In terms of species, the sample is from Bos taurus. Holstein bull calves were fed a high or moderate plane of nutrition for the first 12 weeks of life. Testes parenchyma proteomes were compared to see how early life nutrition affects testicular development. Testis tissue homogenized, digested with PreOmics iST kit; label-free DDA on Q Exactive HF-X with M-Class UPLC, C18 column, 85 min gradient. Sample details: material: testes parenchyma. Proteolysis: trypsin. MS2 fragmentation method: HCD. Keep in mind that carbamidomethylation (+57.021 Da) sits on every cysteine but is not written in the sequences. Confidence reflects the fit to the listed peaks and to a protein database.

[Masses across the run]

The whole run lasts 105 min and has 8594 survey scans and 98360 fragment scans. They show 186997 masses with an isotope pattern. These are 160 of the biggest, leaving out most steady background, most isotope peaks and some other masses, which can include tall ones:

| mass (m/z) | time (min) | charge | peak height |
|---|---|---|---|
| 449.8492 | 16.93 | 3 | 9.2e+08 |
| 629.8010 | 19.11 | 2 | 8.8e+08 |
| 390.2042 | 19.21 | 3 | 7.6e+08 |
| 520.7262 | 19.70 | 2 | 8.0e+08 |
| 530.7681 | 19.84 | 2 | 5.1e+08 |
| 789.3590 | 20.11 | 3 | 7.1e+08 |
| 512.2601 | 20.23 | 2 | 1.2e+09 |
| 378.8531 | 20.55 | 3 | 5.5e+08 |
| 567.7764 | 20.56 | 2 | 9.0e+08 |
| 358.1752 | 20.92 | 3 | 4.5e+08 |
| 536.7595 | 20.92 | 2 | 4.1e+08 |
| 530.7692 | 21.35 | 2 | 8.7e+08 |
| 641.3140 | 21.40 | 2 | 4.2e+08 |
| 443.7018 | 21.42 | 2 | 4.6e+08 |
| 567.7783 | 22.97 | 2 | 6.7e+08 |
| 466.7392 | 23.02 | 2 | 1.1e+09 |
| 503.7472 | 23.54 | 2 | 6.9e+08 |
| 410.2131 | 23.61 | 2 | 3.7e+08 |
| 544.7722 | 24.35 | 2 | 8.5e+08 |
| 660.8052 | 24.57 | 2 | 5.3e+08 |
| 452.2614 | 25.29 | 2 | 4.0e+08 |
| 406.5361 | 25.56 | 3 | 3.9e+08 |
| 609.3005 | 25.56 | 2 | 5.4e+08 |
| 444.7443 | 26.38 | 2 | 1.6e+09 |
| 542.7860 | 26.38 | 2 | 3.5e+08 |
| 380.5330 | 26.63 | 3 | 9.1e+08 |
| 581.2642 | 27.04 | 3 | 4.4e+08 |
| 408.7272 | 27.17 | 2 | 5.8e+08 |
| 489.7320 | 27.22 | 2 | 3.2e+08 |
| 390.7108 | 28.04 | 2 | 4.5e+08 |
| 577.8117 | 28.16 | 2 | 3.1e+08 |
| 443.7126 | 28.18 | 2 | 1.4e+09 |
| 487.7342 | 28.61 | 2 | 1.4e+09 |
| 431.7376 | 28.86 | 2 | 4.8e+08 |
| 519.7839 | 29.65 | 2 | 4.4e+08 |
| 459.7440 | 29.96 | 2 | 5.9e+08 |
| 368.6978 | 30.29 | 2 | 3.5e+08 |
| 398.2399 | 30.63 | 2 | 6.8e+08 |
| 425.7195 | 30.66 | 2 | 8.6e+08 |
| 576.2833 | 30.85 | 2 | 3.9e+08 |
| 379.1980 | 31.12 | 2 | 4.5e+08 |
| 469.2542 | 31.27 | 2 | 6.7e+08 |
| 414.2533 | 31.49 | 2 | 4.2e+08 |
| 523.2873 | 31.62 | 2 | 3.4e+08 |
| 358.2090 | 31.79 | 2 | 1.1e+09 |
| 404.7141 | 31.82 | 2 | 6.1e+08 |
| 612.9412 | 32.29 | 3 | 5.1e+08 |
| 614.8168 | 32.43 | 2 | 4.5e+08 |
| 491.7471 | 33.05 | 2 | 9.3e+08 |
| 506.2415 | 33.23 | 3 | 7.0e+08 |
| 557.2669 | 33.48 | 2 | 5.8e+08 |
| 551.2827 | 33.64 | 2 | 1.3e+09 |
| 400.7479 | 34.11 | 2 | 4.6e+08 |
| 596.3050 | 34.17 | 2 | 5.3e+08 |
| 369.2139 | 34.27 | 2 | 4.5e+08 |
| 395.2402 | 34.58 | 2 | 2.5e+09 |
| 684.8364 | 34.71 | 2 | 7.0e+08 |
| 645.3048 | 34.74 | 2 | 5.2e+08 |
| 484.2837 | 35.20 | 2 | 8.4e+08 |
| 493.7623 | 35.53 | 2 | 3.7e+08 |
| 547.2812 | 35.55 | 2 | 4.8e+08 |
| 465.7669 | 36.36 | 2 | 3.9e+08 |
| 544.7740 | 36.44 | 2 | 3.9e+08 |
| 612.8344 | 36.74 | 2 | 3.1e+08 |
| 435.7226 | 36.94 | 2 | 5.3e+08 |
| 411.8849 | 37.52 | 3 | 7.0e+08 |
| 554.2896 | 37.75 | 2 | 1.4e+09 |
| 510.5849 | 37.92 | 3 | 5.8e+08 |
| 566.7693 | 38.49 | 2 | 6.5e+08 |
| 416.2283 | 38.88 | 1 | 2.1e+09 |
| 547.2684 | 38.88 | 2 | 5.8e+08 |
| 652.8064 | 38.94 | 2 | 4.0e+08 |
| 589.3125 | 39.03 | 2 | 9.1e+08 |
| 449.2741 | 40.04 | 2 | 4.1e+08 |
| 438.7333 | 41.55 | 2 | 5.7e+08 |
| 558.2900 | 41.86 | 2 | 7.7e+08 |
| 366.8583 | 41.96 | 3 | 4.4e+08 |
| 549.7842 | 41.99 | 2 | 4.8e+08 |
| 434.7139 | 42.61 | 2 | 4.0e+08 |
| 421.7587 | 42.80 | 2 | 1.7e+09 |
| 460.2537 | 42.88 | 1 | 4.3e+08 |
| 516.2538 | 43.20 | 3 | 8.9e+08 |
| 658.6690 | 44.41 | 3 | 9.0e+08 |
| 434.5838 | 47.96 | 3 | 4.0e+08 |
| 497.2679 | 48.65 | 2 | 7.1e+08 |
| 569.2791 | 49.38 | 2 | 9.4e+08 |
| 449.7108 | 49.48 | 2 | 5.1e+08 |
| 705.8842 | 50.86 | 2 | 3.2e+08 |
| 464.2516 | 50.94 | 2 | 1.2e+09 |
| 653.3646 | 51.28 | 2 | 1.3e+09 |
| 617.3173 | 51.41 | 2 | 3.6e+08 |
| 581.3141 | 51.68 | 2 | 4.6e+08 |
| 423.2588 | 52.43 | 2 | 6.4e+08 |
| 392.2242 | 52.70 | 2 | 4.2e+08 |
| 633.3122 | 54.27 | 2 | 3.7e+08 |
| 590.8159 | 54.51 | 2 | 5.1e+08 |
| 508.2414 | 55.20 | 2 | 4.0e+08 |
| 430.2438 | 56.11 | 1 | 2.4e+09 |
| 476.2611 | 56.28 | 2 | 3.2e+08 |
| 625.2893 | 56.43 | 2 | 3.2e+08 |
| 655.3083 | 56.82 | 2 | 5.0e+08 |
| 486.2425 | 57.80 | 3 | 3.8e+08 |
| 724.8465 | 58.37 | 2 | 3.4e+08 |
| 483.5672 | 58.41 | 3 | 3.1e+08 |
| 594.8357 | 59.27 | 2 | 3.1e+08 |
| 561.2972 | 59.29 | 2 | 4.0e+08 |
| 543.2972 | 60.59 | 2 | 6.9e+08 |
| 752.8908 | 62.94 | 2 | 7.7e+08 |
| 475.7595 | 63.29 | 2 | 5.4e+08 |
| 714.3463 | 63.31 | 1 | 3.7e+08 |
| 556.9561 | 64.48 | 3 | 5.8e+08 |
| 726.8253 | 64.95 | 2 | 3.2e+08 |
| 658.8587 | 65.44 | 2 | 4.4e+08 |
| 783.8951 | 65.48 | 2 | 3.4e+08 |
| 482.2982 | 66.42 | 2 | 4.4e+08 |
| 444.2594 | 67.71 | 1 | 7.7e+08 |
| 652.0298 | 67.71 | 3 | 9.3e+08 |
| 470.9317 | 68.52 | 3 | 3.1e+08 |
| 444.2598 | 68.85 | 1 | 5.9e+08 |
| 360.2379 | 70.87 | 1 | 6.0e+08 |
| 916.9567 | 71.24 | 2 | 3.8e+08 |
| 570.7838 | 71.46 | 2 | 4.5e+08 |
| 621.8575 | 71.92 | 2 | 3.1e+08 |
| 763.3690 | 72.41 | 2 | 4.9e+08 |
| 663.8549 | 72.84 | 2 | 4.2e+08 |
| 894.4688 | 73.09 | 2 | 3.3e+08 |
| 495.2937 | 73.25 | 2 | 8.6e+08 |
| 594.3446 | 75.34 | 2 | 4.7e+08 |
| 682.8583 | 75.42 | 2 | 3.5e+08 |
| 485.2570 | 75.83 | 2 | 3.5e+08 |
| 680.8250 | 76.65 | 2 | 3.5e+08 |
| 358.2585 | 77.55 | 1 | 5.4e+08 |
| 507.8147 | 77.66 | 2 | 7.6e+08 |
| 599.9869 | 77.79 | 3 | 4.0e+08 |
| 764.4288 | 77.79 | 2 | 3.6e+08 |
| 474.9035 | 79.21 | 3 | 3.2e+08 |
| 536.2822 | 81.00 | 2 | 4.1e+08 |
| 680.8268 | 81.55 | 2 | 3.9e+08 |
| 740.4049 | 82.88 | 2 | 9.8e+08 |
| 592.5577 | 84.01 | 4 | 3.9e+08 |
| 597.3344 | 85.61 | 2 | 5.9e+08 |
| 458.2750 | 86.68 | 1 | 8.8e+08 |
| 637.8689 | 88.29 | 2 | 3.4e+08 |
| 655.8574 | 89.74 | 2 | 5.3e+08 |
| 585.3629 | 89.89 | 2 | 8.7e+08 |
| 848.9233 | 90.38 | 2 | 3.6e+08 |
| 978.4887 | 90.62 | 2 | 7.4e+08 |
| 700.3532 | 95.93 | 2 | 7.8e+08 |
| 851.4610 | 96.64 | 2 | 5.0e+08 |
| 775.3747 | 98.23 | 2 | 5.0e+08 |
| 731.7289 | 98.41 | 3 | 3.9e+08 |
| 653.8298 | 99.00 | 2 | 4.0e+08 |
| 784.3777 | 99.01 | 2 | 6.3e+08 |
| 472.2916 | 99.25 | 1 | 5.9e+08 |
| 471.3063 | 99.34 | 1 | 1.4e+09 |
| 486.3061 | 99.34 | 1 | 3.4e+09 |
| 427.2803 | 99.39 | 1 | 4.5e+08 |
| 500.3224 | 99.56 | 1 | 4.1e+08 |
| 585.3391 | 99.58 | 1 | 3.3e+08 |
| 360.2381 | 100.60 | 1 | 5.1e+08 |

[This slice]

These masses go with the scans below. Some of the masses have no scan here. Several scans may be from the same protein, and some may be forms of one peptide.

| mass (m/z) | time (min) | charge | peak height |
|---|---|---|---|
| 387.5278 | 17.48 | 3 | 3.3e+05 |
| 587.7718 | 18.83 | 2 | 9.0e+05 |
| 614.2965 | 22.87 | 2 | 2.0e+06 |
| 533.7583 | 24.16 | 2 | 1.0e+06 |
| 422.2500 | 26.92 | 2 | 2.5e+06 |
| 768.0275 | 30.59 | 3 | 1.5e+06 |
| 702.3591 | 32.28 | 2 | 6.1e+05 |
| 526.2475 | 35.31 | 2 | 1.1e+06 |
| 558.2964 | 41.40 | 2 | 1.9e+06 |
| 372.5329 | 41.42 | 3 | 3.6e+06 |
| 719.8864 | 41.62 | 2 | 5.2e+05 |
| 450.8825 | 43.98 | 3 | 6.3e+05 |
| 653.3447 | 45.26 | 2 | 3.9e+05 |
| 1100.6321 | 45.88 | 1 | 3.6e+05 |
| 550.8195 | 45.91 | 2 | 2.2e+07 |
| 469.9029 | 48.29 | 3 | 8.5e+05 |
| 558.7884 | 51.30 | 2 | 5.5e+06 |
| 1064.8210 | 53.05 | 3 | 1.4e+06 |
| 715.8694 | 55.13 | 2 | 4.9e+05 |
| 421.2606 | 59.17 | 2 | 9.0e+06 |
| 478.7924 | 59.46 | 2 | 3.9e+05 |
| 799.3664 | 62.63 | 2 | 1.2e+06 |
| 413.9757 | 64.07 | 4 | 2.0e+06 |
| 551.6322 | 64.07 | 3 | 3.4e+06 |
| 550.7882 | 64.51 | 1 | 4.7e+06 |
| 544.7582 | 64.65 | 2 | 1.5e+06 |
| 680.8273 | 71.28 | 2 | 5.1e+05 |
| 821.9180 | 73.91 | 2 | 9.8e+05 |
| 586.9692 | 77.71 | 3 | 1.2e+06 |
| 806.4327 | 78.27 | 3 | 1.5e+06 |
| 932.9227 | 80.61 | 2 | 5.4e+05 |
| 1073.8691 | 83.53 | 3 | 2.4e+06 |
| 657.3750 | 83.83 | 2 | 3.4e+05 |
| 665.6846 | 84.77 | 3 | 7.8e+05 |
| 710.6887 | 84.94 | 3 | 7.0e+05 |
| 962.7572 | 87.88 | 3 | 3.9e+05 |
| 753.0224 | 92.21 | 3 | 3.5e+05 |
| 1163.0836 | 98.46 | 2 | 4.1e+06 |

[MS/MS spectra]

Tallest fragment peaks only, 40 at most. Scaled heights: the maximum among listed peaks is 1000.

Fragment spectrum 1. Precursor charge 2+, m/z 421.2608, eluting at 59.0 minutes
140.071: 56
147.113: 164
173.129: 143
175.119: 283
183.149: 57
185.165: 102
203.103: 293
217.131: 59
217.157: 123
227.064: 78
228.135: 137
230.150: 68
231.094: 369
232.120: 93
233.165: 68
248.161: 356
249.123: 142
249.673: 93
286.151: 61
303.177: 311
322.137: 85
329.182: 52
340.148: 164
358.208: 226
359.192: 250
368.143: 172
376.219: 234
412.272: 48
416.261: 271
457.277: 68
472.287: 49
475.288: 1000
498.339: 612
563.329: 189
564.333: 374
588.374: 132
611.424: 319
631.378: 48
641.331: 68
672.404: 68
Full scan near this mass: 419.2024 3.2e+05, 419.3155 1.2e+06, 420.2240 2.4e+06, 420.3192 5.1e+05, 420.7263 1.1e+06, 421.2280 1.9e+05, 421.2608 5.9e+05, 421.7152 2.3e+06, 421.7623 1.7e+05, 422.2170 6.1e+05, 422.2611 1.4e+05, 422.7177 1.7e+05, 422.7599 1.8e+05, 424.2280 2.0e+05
Fragment annotation: 175.119 y1, 203.103 a2, 231.094 b2, 249.673 y4 2+, 498.339 y4, 611.424 y5
Candidates, best first: {"TELPIIR": 0.90}

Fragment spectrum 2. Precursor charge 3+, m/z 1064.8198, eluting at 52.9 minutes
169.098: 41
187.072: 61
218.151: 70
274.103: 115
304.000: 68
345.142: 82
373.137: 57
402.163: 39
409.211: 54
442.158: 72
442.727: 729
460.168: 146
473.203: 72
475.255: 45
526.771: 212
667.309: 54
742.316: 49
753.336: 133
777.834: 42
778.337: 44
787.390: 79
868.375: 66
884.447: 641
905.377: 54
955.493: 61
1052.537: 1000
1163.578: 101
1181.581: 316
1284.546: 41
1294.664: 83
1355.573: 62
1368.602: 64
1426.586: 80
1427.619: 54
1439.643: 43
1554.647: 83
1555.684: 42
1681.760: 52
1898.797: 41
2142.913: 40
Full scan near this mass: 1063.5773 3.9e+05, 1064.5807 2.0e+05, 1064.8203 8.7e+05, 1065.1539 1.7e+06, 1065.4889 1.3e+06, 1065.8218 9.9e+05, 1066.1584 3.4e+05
Fragment annotation: 169.098 int PA, 187.072 b2, 218.151 y2, 274.103 int GES, 345.142 a4, 373.137 b4, 409.211 int PPVN[Deamidated], 442.158 b5-H2O, 442.727 y9 2+, 460.168 b5, 475.255 y5, 526.771 y11 2+, 753.336 b8, 787.390 y8, 868.375 b9, 884.447 y9, 955.493 y10, 1052.537 y11, 1163.578 y12-H2O, 1181.581 y12, 1284.546 b13, 1294.664 y13, 1355.573 b14, 1426.586 b15, 1554.647 b17, 1898.797 b21
Candidates, best first: {"GEGESPPVN[Deamidated]GTEEAAGATGDAIEPAPPSQGAEAK": 0.95}

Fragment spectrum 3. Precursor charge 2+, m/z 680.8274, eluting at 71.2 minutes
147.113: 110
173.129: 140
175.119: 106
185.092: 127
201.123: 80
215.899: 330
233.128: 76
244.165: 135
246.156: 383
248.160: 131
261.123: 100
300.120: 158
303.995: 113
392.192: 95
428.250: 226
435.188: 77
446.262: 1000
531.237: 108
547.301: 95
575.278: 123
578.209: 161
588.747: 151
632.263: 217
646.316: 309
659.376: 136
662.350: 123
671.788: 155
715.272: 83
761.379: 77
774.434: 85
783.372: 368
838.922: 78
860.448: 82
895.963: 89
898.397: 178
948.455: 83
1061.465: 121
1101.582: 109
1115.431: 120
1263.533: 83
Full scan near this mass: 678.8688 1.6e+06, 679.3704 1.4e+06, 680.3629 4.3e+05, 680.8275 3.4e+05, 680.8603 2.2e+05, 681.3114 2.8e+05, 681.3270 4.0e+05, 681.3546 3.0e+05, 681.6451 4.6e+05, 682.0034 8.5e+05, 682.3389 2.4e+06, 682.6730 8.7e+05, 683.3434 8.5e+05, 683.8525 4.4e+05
Fragment annotation: 147.113 y1, 547.301 y5, 774.434 y7
Candidates, best first: {"EMYYNIATDLK": 0.90}

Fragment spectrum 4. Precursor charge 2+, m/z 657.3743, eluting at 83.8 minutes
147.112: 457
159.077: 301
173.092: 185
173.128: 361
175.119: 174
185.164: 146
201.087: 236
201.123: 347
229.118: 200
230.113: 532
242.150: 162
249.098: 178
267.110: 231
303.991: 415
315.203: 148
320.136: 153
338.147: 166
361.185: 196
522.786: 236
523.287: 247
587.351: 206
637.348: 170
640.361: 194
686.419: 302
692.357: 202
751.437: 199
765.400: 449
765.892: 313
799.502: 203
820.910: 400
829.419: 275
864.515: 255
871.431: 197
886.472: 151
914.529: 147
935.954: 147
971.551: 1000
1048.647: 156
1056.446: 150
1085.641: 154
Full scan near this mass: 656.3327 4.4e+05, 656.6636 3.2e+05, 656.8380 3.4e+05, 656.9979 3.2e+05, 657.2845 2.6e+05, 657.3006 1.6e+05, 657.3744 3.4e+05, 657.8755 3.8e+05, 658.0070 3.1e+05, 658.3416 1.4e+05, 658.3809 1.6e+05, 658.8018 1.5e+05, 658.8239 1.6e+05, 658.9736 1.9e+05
Fragment annotation: 159.077 b2, 175.119 y1, 230.113 b3, 242.150 int GAI, 361.185 y3, 587.351 y5, 686.419 y6, 799.502 y7, 914.529 y8, 971.551 y9
Candidates, best first: {"TGAIGDLVIIGER": 0.99}

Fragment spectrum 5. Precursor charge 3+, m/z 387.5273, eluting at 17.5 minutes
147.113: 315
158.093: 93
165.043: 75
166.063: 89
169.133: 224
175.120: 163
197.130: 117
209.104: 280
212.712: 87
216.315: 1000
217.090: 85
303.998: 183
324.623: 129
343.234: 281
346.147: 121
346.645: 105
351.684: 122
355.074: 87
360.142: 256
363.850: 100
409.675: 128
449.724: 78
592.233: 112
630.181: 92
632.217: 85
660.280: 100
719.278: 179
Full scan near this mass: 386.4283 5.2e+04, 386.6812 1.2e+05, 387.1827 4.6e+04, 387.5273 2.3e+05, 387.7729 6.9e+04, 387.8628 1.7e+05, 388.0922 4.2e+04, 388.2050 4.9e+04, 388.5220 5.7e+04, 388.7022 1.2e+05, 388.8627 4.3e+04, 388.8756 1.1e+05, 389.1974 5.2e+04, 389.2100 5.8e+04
Fragment annotation: 147.113 y1, 209.104 b2, 343.234 y3, 360.142 b6 2+, 363.850 y9 3+, 409.675 b7 2+, 719.278 b6
Candidates, best first: {"AHEEDHVPVK": 0.90}

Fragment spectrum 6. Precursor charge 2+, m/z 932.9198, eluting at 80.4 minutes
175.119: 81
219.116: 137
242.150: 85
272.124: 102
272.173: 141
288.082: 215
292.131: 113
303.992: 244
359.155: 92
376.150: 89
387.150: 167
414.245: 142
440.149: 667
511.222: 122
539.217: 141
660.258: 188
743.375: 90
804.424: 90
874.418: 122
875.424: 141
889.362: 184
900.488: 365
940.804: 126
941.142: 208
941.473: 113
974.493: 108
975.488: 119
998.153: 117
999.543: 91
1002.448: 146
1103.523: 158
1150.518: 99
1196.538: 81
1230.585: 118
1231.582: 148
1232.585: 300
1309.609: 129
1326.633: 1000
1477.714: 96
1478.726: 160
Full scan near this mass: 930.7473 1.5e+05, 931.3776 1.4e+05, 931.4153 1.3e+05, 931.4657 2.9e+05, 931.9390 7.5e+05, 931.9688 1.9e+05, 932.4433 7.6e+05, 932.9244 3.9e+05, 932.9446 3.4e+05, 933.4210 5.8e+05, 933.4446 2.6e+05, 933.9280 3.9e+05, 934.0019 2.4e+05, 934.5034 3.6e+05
Fragment annotation: 292.131 y2, 376.150 b3-CH4SO, 440.149 b3, 511.222 a4, 539.217 b4, 660.258 y5, 889.362 y7, 1002.448 y8, 1309.609 y11-NH3, 1326.633 y11
Candidates, best first: {"YEM[Oxidation]VPNLLTQHCACI": 0.90}
Likely also present: DDGVFVQEVMQNSPAAR (2+), giving 175.119 y1, 288.082 b3, 387.150 b4, 414.245 y4, 743.375 y7, 874.418 y8, 1230.585 y11

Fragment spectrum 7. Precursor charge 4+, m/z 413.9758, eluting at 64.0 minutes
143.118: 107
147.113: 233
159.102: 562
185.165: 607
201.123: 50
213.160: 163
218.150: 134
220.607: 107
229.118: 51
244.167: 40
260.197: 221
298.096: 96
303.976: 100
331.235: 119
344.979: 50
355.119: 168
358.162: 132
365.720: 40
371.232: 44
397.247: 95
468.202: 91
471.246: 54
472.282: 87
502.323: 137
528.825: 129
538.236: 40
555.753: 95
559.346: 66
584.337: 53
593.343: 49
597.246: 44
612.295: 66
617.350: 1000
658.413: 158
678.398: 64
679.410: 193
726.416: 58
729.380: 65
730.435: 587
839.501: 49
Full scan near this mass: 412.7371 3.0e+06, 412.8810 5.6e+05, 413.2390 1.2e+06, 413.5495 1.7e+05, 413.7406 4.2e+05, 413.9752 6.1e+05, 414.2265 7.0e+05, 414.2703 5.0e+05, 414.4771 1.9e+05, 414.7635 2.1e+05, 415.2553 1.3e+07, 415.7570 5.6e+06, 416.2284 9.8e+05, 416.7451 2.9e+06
Fragment annotation: 147.113 y1, 201.123 y2-NH3, 218.150 y2, 298.096 b2, 331.235 y3, 355.119 b3, 358.162 int ELD, 468.202 b4, 471.246 int LELD, 472.282 y8 2+, 528.825 y9 2+, 555.753 b9 2+, 584.337 y10-H2O 2+, 593.343 y10 2+, 597.246 b5, 612.295 b10 2+, 678.398 y12 2+
Candidates, best first: {"CHGLELDRELVLAK": 0.99}

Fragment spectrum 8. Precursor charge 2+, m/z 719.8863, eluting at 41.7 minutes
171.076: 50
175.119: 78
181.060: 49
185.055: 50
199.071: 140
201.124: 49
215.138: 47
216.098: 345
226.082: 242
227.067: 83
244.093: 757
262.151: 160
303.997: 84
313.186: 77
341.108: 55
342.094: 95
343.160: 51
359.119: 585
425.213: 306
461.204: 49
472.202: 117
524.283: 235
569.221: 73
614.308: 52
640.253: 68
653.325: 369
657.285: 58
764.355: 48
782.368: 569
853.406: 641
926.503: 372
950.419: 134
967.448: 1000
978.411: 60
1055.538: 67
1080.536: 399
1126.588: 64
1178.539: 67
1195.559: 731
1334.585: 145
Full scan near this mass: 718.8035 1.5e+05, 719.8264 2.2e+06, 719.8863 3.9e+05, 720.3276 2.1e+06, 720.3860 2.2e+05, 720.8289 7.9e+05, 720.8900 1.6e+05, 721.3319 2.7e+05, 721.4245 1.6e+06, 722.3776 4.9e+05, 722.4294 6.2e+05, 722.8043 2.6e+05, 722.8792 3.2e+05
Fragment annotation: 175.119 y1, 313.186 b3, 926.503 y8, 1055.538 y9, 1126.588 y10
Candidates, best first: {"ALQAEPVQEQGLR": 0.90}
Likely also present: NEDLNAEEVYSR (2+), giving 244.093 b2, 262.151 y2, 359.119 b3, 425.213 y3, 472.202 b4, 524.283 y4, 653.325 y5, 657.285 b6, 782.368 y6, 853.406 y7, 967.448 y8, 1080.536 y9, 1195.559 y10

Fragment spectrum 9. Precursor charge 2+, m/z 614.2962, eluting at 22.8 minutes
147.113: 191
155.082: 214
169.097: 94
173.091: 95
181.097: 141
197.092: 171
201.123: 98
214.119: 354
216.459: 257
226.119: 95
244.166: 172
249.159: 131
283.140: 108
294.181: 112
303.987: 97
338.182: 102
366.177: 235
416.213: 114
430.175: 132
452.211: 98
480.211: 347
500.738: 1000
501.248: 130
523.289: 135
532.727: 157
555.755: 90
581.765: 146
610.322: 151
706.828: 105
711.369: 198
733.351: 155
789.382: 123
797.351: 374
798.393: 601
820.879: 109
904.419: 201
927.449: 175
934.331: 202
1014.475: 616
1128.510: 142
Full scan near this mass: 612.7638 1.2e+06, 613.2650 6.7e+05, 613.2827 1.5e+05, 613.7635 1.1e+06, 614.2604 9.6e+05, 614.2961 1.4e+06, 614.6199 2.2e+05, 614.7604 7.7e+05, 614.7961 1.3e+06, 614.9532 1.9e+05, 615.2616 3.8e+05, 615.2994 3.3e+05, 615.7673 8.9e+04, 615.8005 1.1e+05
Fragment annotation: 147.113 y1, 197.092 b2-NH3, 214.119 b2, 283.140 b3-H2O, 523.289 y4, 555.755 y10-H2O 2+, 610.322 y5, 711.369 y6, 798.393 y7, 927.449 y8, 1014.475 y9, 1128.510 y10
Candidates, best first: {"VNSESTSFQTK": 0.99}

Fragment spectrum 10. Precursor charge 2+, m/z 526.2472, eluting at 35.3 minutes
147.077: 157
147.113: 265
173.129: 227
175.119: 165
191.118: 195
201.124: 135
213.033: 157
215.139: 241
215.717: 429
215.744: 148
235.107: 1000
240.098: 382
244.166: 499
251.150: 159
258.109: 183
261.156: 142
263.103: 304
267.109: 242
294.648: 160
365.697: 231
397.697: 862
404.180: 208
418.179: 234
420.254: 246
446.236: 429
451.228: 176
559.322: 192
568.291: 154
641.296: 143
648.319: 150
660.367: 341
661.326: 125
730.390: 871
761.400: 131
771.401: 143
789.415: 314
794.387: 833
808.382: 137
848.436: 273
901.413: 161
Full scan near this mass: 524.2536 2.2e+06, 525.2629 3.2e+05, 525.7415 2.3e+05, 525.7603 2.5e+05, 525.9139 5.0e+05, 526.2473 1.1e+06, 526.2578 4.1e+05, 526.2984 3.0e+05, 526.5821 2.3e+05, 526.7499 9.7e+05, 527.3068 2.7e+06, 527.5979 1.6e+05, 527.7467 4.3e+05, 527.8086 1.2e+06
Fragment annotation: 175.119 y1, 240.098 b2-H2O, 258.109 b2, 365.697 y6-CH4SO 2+, 397.697 y6 2+, 568.291 y4, 730.390 y6-CH4SO, 794.387 y6
Candidates, best first: {"EQPEM[Oxidation]VFR": 0.90}

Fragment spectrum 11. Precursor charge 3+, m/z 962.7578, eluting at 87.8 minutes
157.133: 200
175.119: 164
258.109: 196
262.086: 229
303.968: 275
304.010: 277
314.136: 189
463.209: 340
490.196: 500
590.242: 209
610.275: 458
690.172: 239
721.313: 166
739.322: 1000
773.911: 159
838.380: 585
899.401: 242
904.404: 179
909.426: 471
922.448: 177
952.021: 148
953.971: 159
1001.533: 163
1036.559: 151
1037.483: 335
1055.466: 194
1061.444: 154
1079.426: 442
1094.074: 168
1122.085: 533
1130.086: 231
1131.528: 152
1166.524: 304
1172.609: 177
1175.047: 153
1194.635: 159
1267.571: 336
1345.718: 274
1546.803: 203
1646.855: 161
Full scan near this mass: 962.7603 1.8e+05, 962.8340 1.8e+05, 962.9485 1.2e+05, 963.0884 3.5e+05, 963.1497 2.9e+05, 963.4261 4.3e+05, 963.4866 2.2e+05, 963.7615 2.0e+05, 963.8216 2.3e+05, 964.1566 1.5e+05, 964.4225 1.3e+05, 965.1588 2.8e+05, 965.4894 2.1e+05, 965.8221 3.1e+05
Fragment annotation: 175.119 y1, 258.109 int EQ, 262.086 b2, 314.136 int PDT, 463.209 y3, 490.196 b4, 590.242 int PDTFE, 610.275 y4, 721.313 y5-H2O, 739.322 y5, 838.380 y6, 904.404 y15 2+, 909.426 y7, 1037.483 y8, 1079.426 b9, 1166.524 y9, 1267.571 y10
Candidates, best first: {"CTLDPDTFEPTDNLTEQAVEFCQR": 0.99}

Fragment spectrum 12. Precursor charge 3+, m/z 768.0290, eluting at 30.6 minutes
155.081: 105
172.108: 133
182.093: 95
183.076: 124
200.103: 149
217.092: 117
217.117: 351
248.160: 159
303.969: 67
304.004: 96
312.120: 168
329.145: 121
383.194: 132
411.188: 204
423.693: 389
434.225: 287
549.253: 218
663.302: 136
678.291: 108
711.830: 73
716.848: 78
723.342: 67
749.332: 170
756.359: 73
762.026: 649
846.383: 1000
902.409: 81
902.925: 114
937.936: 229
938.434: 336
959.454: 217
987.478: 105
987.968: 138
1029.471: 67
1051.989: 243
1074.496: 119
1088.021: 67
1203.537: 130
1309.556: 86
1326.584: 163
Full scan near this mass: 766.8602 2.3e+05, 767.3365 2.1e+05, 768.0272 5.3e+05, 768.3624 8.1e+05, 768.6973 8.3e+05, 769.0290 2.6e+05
Fragment annotation: 172.108 a2, 182.093 b2-H2O, 183.076 b2-NH3, 200.103 b2, 248.160 y2, 312.120 b3-NH3, 329.145 b3, 411.188 b4-NH3, 423.693 y8 2+, 434.225 y4, 549.253 y5, 663.302 b12-H2O 2+, 678.291 y6, 716.848 y13 2+, 723.342 b7-H2O, 749.332 y7, 762.026 precursor-H2O 3+, 846.383 y8, 902.409 y16 2+, 937.936 y17 2+, 938.434 y17 2+ isotope, 987.478 y18 2+, 1051.989 y19 2+, 1074.496 y10, 1203.537 y11, 1326.584 b12-NH3
Candidates, best first: {"QAEVANQETKEDLPAEN[Deamidated]GETK": 0.99}

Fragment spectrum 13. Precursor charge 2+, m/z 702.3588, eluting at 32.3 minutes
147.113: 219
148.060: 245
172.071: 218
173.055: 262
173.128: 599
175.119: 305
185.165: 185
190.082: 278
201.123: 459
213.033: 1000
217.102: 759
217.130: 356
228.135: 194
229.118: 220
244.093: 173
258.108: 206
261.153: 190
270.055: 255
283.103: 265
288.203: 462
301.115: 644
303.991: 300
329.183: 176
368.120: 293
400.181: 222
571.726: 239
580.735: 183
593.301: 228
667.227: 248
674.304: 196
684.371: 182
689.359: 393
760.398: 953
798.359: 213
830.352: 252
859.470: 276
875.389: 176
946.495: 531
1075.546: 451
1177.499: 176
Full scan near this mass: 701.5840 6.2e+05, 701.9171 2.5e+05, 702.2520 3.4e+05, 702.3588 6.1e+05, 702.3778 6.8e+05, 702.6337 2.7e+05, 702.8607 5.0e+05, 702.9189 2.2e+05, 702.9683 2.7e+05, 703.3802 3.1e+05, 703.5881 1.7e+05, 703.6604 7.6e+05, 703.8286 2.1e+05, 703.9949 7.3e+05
Fragment annotation: 147.113 y1, 173.128 a2, 201.123 b2, 261.153 y2, 329.183 b3, 593.301 y11-H2O 2+, 689.359 y6, 760.398 y7, 859.470 y8, 946.495 y9, 1075.546 y10
Candidates, best first: {"SLQESVASNNINK": 0.99}

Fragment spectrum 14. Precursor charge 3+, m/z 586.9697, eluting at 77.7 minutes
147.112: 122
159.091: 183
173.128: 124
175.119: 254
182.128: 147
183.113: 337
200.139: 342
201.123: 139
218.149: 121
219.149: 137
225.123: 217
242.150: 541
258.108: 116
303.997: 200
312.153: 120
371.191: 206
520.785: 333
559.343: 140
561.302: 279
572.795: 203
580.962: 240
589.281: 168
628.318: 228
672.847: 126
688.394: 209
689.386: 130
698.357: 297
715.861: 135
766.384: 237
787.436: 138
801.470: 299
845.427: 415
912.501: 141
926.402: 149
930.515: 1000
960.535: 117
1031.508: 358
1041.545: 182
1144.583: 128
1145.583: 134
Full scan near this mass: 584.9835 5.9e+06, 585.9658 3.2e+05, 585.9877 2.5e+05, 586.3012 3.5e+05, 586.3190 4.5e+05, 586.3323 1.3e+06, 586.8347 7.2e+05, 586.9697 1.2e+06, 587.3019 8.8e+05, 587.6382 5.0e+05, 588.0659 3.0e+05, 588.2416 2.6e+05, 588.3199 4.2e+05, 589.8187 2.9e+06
Fragment annotation: 159.091 Imm-W, 175.119 y1, 200.139 a2, 312.153 b3-NH3, 561.302 y5, 572.795 y9 2+, 580.962 precursor-H2O 3+, 628.318 y10-NH3 2+, 698.357 y6, 715.861 y12 2+, 766.384 y13 2+, 845.427 y7, 1031.508 y8, 1144.583 y9, 1145.583 y9 isotope
Candidates, best first: {"QVTSAQLWFHTGLDR": 0.99}

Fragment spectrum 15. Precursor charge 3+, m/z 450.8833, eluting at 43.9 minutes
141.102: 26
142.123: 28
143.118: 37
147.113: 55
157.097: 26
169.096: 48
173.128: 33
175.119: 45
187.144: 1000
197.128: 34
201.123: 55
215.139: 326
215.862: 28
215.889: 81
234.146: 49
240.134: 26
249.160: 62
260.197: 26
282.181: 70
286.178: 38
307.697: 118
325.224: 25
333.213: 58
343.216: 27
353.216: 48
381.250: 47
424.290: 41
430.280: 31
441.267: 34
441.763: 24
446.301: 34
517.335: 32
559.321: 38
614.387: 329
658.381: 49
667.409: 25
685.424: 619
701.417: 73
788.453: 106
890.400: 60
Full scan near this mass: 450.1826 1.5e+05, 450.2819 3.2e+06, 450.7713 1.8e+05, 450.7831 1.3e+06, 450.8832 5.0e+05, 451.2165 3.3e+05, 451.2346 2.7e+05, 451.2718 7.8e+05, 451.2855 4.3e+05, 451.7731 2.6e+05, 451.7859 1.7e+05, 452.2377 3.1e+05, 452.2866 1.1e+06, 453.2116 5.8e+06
Fragment annotation: 147.113 y1, 157.097 a2, 890.400 y7
Candidates, best first: {"SPYITDFDHQK": 0.60}
Likely also present: TIAPALVSK (2+), giving 215.139 b2, 234.146 y2, 286.178 b3, 333.213 y3, 517.335 y5, 614.387 y6, 685.424 y7

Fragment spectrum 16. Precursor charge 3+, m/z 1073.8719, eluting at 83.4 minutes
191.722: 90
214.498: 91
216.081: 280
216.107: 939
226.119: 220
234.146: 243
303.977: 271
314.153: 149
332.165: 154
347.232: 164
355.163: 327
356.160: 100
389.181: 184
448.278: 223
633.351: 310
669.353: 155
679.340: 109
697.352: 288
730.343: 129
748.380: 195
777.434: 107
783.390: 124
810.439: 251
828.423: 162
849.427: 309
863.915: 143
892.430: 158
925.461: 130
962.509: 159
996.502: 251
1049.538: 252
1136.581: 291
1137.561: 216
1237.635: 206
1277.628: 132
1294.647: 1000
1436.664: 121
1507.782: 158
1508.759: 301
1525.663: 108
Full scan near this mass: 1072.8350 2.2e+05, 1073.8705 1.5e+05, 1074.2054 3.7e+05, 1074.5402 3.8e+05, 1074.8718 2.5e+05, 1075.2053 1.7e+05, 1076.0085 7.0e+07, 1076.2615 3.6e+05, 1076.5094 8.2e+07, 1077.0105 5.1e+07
Fragment annotation: 226.119 int PQ, 234.146 y2, 347.232 y3, 355.163 int PQE, 448.278 y4, 633.351 y6, 669.353 a7, 679.340 b7-H2O, 697.352 b7, 748.380 y7, 810.439 b8, 849.427 y8, 925.461 b9, 962.509 y9, 996.502 b10, 1049.538 y10, 1136.581 y11, 1237.635 y12, 1277.628 y13-NH3, 1294.647 y13, 1507.782 y15
Candidates, best first: {"AAPQESLLDASLGTTQENVGTSSLTDGQTLSK": 0.99}

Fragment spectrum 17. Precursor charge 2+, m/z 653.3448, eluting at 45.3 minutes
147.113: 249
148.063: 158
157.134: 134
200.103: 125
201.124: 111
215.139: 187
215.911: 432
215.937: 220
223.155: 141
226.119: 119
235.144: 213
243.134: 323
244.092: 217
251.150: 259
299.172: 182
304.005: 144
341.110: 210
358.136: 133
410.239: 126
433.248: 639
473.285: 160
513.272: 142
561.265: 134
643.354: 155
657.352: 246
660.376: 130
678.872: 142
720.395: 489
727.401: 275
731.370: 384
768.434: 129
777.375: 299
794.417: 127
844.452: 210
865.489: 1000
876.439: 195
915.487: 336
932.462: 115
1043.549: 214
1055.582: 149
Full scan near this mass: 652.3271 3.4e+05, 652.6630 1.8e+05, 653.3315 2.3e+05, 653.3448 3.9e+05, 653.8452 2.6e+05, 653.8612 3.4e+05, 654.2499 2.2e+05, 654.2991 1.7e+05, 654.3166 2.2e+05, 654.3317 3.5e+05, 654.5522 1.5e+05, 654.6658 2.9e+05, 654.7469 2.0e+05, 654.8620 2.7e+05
Fragment annotation: 235.144 a2, 473.285 y4, 513.272 y9-H2O 2+, 731.370 y6, 844.452 y7, 915.487 y8, 1043.549 y9
Candidates, best first: {"VYQAIEEGIQR": 0.99}

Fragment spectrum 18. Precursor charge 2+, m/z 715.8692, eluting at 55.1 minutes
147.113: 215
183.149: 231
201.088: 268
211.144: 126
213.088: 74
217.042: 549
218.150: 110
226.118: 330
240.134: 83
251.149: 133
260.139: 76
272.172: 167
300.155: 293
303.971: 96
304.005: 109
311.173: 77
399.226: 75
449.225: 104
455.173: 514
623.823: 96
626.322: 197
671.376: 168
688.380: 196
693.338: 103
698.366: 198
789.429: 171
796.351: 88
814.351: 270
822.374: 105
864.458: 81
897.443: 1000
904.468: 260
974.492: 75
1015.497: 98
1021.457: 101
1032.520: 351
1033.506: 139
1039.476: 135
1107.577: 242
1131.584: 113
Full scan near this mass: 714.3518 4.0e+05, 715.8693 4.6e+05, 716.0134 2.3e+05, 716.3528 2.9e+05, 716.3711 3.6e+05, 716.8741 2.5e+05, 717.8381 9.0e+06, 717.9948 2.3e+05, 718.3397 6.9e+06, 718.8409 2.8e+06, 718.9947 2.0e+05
Fragment annotation: 201.088 b2, 300.155 b3, 399.226 b4, 688.380 y6, 789.429 y7, 904.468 y8, 1015.497 y9-NH3, 1032.520 y9, 1131.584 y10
Candidates, best first: {"AEVVQDTPALMTR": 0.99}

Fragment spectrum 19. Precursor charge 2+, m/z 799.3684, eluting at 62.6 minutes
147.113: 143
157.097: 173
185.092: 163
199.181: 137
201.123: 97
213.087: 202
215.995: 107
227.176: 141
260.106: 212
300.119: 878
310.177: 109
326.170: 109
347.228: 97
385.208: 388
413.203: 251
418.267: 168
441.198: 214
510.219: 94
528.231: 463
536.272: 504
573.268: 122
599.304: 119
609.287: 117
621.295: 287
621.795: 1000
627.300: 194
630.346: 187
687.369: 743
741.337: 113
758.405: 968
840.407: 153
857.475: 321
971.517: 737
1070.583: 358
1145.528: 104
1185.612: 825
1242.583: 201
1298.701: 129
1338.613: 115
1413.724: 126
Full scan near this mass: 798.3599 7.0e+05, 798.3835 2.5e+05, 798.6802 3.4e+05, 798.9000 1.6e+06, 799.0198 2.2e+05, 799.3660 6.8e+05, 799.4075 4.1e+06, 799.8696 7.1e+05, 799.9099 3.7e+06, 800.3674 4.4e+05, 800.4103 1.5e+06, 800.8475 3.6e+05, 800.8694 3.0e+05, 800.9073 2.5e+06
Fragment annotation: 147.113 y1, 260.106 b2, 310.177 y2, 536.272 y4, 1338.613 y11
Candidates, best first: {"VCMDLNETVPEYK": 0.90}
Likely also present: SPDIDVNVAGPDASLK (2+), giving 185.092 b2, 300.119 b3, 347.228 y3, 413.203 b4, 418.267 y4, 528.231 b5, 627.300 b6, 630.346 y6, 687.369 y7, 741.337 b7, 758.405 y8, 840.407 b8, 857.475 y9, 971.517 y10, 1070.583 y11, 1185.612 y12, 1298.701 y13, 1413.724 y14

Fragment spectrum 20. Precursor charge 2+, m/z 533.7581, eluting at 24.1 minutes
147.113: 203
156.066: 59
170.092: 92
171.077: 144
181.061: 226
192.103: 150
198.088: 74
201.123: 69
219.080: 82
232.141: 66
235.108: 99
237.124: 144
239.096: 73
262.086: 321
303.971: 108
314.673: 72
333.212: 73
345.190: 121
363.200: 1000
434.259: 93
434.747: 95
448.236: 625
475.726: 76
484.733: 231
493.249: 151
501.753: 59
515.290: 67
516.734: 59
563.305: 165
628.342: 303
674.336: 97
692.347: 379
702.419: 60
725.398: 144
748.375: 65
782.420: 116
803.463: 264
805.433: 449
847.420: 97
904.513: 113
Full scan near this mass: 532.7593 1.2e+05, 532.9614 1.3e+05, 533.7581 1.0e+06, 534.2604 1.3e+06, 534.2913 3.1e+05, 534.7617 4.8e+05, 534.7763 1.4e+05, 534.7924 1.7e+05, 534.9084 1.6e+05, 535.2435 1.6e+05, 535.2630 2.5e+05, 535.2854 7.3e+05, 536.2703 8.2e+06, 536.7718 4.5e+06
Fragment annotation: 147.113 y1, 198.088 b2-CH4SO, 262.086 b2, 333.212 y3, 434.259 y4, 563.305 y5, 674.336 y6-H2O, 692.347 y6, 805.433 y7
Candidates, best first: {"NM[Oxidation]LEETSVK": 0.99}

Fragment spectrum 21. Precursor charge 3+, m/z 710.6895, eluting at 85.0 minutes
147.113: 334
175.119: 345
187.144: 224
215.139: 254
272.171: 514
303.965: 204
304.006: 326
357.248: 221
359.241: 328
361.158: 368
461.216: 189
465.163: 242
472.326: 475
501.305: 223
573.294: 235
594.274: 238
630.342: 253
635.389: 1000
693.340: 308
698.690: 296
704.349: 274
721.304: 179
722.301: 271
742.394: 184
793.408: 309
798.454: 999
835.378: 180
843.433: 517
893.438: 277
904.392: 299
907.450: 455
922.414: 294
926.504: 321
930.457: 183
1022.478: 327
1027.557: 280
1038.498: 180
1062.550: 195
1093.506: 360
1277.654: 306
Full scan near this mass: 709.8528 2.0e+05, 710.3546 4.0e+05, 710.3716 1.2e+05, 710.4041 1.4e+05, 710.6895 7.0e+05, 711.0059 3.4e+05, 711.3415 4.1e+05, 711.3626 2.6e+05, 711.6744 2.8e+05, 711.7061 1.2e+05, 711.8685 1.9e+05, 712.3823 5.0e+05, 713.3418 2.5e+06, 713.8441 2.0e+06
Fragment annotation: 175.119 y1, 359.241 y3, 361.158 b6-H2O 2+, 461.216 b8-H2O 2+, 472.326 y4, 635.389 y5, 704.349 precursor-H2O 3+, 721.304 b6-H2O, 798.454 y6, 835.378 b7-NH3, 922.414 b8-NH3, 926.504 y7, 1027.557 y8, 1277.654 y10
Candidates, best first: {"QGTWEHISYTQYYLLAR at M+1": 0.99}

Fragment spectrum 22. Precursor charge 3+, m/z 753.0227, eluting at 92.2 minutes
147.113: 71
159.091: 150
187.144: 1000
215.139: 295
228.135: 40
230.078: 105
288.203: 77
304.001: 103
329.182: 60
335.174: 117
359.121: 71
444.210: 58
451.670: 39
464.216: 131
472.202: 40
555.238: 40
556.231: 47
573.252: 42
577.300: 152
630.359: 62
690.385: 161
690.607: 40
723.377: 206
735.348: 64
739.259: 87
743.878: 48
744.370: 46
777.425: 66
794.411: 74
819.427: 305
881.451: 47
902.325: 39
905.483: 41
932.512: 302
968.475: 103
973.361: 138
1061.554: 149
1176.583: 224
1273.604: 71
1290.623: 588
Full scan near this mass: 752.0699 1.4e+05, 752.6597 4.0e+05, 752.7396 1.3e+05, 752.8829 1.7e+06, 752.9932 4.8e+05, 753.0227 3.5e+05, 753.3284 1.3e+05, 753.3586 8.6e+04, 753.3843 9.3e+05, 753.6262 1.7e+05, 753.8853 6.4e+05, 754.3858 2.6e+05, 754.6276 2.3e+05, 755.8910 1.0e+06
Fragment annotation: 288.203 y2, 630.359 y5, 777.425 y6, 905.483 y7
Candidates, best first: {"YNSFQMHLDSQQFLNDLR at M+1": 0.60}

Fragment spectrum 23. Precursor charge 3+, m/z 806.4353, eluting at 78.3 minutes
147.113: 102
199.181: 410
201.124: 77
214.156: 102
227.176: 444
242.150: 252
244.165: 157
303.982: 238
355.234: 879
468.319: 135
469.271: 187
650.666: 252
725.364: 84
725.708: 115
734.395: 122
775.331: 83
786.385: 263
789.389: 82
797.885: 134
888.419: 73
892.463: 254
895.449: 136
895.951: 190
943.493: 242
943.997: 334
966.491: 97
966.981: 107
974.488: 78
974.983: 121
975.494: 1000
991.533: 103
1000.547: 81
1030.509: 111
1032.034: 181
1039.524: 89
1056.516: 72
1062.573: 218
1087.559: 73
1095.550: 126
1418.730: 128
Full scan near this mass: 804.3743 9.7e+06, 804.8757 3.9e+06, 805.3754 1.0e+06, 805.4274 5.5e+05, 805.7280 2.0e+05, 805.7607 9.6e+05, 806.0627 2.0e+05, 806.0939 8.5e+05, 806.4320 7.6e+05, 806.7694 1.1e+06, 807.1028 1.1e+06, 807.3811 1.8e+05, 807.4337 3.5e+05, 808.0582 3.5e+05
Fragment annotation: 147.113 y1, 199.181 a2, 201.124 int TV, 214.156 int LQ-CO, 227.176 b2, 242.150 int LQ, 244.165 y2, 355.234 b3, 468.319 b4, 734.395 y6, 892.463 y8, 943.493 y18-CH4SO 2+, 943.997 y18-CH4SO 2+ isotope, 966.491 b18-NH3 2+, 966.981 y18-NH3 2+, 975.494 y18 2+, 991.533 y9, 1032.034 y19 2+, 1062.573 y10, 1087.559 b20 2+, 1418.730 y13
Candidates, best first: {"LLQLPSM[Oxidation]TVENIAVSAHQPQPK": 0.99}

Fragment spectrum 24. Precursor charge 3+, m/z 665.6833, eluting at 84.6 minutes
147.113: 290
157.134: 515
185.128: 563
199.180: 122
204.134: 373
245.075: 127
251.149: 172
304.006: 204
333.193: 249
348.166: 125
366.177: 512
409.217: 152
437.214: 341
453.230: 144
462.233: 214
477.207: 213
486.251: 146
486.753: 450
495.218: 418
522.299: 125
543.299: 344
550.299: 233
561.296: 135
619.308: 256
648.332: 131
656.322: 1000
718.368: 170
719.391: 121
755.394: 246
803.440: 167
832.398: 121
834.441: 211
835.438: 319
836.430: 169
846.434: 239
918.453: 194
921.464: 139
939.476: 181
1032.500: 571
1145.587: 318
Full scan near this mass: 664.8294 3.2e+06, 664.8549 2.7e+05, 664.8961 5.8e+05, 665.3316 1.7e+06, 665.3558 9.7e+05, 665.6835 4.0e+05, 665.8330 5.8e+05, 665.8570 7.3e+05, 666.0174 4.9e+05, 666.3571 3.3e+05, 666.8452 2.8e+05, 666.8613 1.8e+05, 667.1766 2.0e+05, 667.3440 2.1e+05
Fragment annotation: 619.308 y5, 656.322 b6, 718.368 y6, 755.394 b7, 834.441 b8-H2O, 846.434 y7, 921.464 b9-H2O, 939.476 b9
Candidates, best first: {"KLDPDSVPSPIQVIESDR": 0.90}
Likely also present: ALINDELVEWK (2+), giving 147.113 y1, 185.128 b2, 333.193 y2, 462.233 y3, 918.453 y7, 1032.500 y8, 1145.587 y9

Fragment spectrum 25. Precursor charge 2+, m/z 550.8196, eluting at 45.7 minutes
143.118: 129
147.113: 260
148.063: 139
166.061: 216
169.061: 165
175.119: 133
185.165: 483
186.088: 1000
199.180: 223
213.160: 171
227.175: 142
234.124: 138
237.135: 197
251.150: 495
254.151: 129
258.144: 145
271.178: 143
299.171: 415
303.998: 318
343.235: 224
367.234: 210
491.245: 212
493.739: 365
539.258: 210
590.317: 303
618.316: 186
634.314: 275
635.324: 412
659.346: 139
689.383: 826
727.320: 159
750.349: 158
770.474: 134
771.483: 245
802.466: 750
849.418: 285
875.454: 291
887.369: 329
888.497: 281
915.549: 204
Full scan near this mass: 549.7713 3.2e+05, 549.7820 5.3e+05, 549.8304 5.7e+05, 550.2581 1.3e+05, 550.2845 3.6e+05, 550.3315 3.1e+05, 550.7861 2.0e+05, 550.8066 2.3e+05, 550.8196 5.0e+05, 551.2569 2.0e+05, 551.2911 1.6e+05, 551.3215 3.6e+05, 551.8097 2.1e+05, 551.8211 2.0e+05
Fragment annotation: 147.113 y1, 169.061 b2-NH3, 186.088 b2, 258.144 y2-NH3, 271.178 a3, 299.171 b3, 491.245 y4, 590.317 y5, 689.383 y6, 802.466 y7, 915.549 y8
Candidates, best first: {"ANIIVVDTQK": 0.99}

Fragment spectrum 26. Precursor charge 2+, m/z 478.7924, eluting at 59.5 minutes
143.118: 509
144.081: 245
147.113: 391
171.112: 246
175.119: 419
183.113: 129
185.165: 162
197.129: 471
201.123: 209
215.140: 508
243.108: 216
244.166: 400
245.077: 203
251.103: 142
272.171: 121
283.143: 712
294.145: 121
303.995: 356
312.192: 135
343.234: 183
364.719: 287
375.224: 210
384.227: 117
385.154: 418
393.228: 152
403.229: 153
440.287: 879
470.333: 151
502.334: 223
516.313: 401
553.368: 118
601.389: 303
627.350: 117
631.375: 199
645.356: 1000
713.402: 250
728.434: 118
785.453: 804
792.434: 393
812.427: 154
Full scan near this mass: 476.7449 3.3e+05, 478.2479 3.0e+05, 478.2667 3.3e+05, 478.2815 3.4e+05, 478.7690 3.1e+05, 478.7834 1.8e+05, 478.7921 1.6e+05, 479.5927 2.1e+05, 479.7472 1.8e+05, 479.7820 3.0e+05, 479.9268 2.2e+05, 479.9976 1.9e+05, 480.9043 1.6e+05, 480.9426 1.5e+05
Fragment annotation: 147.113 y1, 243.108 b2, 375.224 y3, 601.389 y5
Candidates, best first: {"NQILILDK": 0.45, "NQILIIDK": 0.45}
Likely also present: AVGPETLLR (2+), giving 171.112 b2, 175.119 y1, 502.334 y4, 631.375 y5, 728.434 y6, 785.453 y7

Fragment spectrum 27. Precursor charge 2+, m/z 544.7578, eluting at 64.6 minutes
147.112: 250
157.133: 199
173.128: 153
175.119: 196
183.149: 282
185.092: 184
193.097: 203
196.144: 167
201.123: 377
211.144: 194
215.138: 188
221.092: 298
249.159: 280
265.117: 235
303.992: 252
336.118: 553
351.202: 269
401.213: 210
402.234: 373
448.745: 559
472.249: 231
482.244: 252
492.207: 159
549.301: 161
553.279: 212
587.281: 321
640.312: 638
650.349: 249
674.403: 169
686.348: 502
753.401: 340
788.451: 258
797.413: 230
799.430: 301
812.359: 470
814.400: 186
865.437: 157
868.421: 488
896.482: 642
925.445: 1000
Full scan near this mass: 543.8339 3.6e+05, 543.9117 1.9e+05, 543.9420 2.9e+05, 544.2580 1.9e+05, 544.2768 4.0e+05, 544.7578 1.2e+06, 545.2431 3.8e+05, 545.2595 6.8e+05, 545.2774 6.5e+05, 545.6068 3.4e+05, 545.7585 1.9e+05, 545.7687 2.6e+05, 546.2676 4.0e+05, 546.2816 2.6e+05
Fragment annotation: 147.112 y1, 193.097 a2, 221.092 b2, 336.118 b3, 351.202 y3, 482.244 y4, 553.279 y5, 640.312 y6, 753.401 y7, 868.421 y8, 925.445 y9
Candidates, best first: {"YGDLSAMGFK": 0.99}

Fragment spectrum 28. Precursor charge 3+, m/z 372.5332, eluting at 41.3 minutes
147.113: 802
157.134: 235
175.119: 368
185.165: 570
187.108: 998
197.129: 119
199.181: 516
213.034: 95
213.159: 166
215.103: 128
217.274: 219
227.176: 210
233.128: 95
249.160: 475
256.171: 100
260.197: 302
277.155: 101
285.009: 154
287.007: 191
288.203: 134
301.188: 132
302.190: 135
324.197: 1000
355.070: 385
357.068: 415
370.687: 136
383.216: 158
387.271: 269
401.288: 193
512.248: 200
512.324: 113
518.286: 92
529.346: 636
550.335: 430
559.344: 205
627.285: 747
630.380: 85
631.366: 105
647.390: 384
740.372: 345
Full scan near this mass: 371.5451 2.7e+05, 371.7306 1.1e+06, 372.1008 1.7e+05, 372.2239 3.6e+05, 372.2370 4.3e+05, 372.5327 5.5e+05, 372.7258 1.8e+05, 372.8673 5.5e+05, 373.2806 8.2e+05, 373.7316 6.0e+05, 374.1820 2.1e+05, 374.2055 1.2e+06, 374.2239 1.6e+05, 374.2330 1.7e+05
Fragment annotation: 175.119 y1, 249.160 a2, 277.155 b2, 370.687 y6 2+, 383.216 y3, 627.285 y5, 740.372 y6
Candidates, best first: {"YLVIDEAHR": 0.99}

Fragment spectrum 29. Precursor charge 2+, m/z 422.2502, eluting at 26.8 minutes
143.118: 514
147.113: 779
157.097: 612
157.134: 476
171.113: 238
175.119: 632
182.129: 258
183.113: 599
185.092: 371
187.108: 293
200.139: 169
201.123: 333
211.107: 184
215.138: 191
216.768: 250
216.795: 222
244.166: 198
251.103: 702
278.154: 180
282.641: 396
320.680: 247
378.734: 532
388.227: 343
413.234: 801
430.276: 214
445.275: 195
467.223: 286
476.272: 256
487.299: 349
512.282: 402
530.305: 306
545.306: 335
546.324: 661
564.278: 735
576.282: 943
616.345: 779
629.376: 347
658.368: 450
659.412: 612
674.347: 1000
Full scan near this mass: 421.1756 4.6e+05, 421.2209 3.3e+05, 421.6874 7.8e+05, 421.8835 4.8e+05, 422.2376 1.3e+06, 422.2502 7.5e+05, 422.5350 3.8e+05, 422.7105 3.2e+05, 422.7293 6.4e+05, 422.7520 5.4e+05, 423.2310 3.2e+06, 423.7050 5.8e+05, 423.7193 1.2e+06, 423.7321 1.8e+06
Fragment annotation: 147.113 y1, 157.097 a2, 185.092 b2, 378.734 y7 2+, 445.275 y4, 546.324 y5, 659.412 y6
Candidates, best first: {"SPLTVAQK": 0.99}

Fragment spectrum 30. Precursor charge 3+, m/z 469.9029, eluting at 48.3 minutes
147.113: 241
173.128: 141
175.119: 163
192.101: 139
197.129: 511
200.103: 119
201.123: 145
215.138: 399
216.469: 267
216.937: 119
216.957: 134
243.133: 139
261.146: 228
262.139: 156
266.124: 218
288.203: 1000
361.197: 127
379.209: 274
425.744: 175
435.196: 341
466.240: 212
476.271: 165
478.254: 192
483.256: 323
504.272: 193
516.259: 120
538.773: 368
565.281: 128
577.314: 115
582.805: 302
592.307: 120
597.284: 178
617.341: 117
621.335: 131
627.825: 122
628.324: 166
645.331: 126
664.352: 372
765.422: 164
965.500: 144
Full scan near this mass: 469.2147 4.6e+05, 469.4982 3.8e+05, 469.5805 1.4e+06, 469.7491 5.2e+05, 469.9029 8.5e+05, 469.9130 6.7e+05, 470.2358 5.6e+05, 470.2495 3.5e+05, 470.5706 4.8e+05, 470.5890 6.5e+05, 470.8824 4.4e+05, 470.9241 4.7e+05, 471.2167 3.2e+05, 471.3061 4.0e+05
Fragment annotation: 147.113 y1, 173.128 a2, 201.123 b2, 262.139 y2, 466.240 b4, 476.271 y4, 577.314 y5, 597.284 b5, 664.352 y6
Candidates, best first: {"TVHQMFSTTLDK": 0.99}

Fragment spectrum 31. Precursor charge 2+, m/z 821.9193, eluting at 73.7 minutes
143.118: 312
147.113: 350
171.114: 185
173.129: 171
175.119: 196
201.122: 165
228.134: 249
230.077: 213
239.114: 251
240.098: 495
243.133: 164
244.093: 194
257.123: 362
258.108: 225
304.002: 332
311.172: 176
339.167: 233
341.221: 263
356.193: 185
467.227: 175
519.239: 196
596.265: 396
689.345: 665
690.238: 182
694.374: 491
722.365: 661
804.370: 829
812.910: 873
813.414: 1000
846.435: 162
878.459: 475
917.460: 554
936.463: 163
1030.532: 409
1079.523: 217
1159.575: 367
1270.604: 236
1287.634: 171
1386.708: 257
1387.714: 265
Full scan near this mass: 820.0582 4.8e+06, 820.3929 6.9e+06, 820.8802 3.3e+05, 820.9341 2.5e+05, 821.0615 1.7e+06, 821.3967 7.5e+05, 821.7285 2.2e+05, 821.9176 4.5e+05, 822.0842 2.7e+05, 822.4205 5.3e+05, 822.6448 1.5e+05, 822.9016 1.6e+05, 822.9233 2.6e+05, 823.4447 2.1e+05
Fragment annotation: 143.118 int GL-CO, 147.113 y1, 171.114 int GL, 228.134 int QV, 239.114 b2-H2O, 240.098 b2-NH3, 243.133 int EL, 257.123 b2, 258.108 int QE, 339.167 b3-NH3, 356.193 b3, 467.227 b4-NH3, 519.239 y4, 596.265 b5-NH3, 689.345 y6, 804.370 y7, 812.910 precursor-H2O 2+, 813.414 precursor-NH3 2+, 917.460 y8, 936.463 b8-H2O, 1030.532 y9, 1159.575 y10, 1270.604 y11-NH3, 1287.634 y11, 1386.708 y12, 1387.714 y12 isotope
Candidates, best first: {"QQVQELLDGLDEQK": 0.99}

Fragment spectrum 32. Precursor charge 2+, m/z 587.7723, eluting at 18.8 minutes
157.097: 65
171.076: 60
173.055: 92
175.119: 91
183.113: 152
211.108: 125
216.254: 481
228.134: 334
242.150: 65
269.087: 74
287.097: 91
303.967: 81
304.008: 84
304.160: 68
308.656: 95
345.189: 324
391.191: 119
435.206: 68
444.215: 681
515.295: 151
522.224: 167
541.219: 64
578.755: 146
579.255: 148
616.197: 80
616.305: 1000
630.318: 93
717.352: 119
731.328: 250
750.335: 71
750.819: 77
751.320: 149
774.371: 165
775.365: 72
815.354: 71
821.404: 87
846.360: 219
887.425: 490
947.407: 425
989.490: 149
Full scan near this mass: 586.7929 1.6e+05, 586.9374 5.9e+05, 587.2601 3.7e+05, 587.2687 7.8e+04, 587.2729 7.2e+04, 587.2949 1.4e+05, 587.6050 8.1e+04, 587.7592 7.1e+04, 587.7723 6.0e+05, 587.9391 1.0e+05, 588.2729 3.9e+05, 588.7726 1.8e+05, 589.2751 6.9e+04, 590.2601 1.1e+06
Fragment annotation: 175.119 y1, 211.108 b2-NH3, 228.134 b2, 304.160 y2, 308.656 y5 2+, 391.191 y3, 444.215 b4, 522.224 y9-H2O 2+, 541.219 b5-H2O, 579.255 precursor-NH3 2+, 616.305 y5, 731.328 y6, 846.360 y7, 947.407 y8
Candidates, best first: {"LNTDDPQSER": 0.99}

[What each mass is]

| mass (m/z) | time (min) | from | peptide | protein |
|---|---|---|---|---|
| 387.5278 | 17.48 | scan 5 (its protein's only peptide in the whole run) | AHEEDHVPVK | TDRD1 (rests on one peptide) |
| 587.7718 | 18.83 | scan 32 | LNTDDPQSER | DHRS12 |
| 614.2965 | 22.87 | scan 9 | VNSESTSFQTK | EPS15 |
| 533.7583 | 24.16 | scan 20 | NM[Oxidation]LEETSVK | EPS15 |
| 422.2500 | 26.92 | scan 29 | SPLTVAQK | EXOSC10 |
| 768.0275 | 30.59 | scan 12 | QAEVANQETKEDLPAEN[Deamidated]GETK | HMGN1 |
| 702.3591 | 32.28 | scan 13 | SLQESVASNNINK | NOL8 |
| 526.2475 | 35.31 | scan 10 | EQPEM[Oxidation]VFR | SEC24D |
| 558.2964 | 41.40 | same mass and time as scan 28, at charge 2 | YLVIDEAHR | SMARCA5 |
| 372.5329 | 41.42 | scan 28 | YLVIDEAHR | SMARCA5 |
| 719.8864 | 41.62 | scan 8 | ALQAEPVQEQGLR | AARS2 |
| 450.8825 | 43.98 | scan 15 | SPYITDFDHQK (uncertain) | NOL8, if the peptide is right |
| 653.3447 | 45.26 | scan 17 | VYQAIEEGIQR | ACSBG1 |
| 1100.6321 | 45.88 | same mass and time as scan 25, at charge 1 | ANIIVVDTQK | ACSBG1 |
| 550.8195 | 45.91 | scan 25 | ANIIVVDTQK | ACSBG1 |
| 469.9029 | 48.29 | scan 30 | TVHQMFSTTLDK | ACSBG1 |
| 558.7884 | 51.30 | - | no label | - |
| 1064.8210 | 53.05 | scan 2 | GEGESPPVN[Deamidated]GTEEAAGATGDAIEPAPPSQGAEAK | MARCKSL1 |
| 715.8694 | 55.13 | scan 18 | AEVVQDTPALMTR | NOL8 |
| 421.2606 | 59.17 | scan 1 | TELPIIR | ACSBG1 (or a close relative) |
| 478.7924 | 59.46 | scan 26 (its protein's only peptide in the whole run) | NQILILDK (I or L uncertain) | Multidrug resistance-associated protein 4 (A0AAA9S3M4) (rests on one peptide) |
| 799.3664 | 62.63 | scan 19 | VCMDLNETVPEYK | GDA |
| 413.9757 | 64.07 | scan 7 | CHGLELDRELVLAK | INHA |
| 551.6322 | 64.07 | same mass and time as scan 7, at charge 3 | CHGLELDRELVLAK | INHA |
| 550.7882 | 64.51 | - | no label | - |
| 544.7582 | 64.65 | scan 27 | YGDLSAMGFK | ACSBG1 |
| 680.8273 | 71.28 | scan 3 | EMYYNIATDLK | NOL8 |
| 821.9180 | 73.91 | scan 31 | QQVQELLDGLDEQK | EPS15 |
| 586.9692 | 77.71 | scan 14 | QVTSAQLWFHTGLDR | INHA |
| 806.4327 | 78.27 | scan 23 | LLQLPSM[Oxidation]TVENIAVSAHQPQPK | UBAP2 |
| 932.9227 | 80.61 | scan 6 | YEM[Oxidation]VPNLLTQHCACI | INHA |
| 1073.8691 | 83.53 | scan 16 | AAPQESLLDASLGTTQENVGTSSLTDGQTLSK | ACSBG1 |
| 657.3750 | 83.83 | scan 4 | TGAIGDLVIIGER | AARS2 |
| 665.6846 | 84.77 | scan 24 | KLDPDSVPSPIQVIESDR | SEC24D |
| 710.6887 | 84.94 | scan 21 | QGTWEHISYTQYYLLAR at M+1 | ACSBG1 |
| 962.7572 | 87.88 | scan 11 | CTLDPDTFEPTDNLTEQAVEFCQR | ACSBG1 |
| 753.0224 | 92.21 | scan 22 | YNSFQMHLDSQQFLNDLR at M+1 (uncertain) | SEC24D, if the peptide is right |
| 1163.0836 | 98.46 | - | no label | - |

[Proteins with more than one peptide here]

- Scans 1, 11, 16, 17, 21, 25, 27 and 30: 8 peptides of Long-chain-fatty-acid--CoA ligase ACSBG1 (ACSBG1, Q2KHW5). These scans cover residues 6-37, 87-108, 110-126, 188-197, 572-578, 598-621 and 640-650 of its 726 residues. 1 of the peptides could also come from a close relative.
- Scans 3, 13 and 18: 3 peptides of Nucleolar protein 8 (NOL8, F1MRB9). These scans cover residues 577-589, 943-953 and 980-992 of its 1122 residues. Scan 15 may belong here too.
- Scans 4 and 8: 2 peptides of Alanine--tRNA ligase (AARS2, A0AAA9SW81). These scans cover residues 479-491 and 760-772 of its 988 residues.
- Scans 6, 7 and 14: 3 peptides of Inhibin alpha chain (INHA, P07994). These scans cover residues 18-31, 119-133 and 346-360 of its 360 residues.
- Scans 9, 20 and 31: 3 peptides of Epidermal growth factor receptor pathway substrate 15 (EPS15, A0A3Q1NM87). These scans cover residues 413-426, 757-767 and 790-798 of its 931 residues.
- Scans 10 and 24: 2 peptides of SEC24 homolog D, COPII coat complex component (SEC24D, F1MV07). These scans cover residues 259-276 and 995-1002 of its 1033 residues. Scan 22 may belong here too.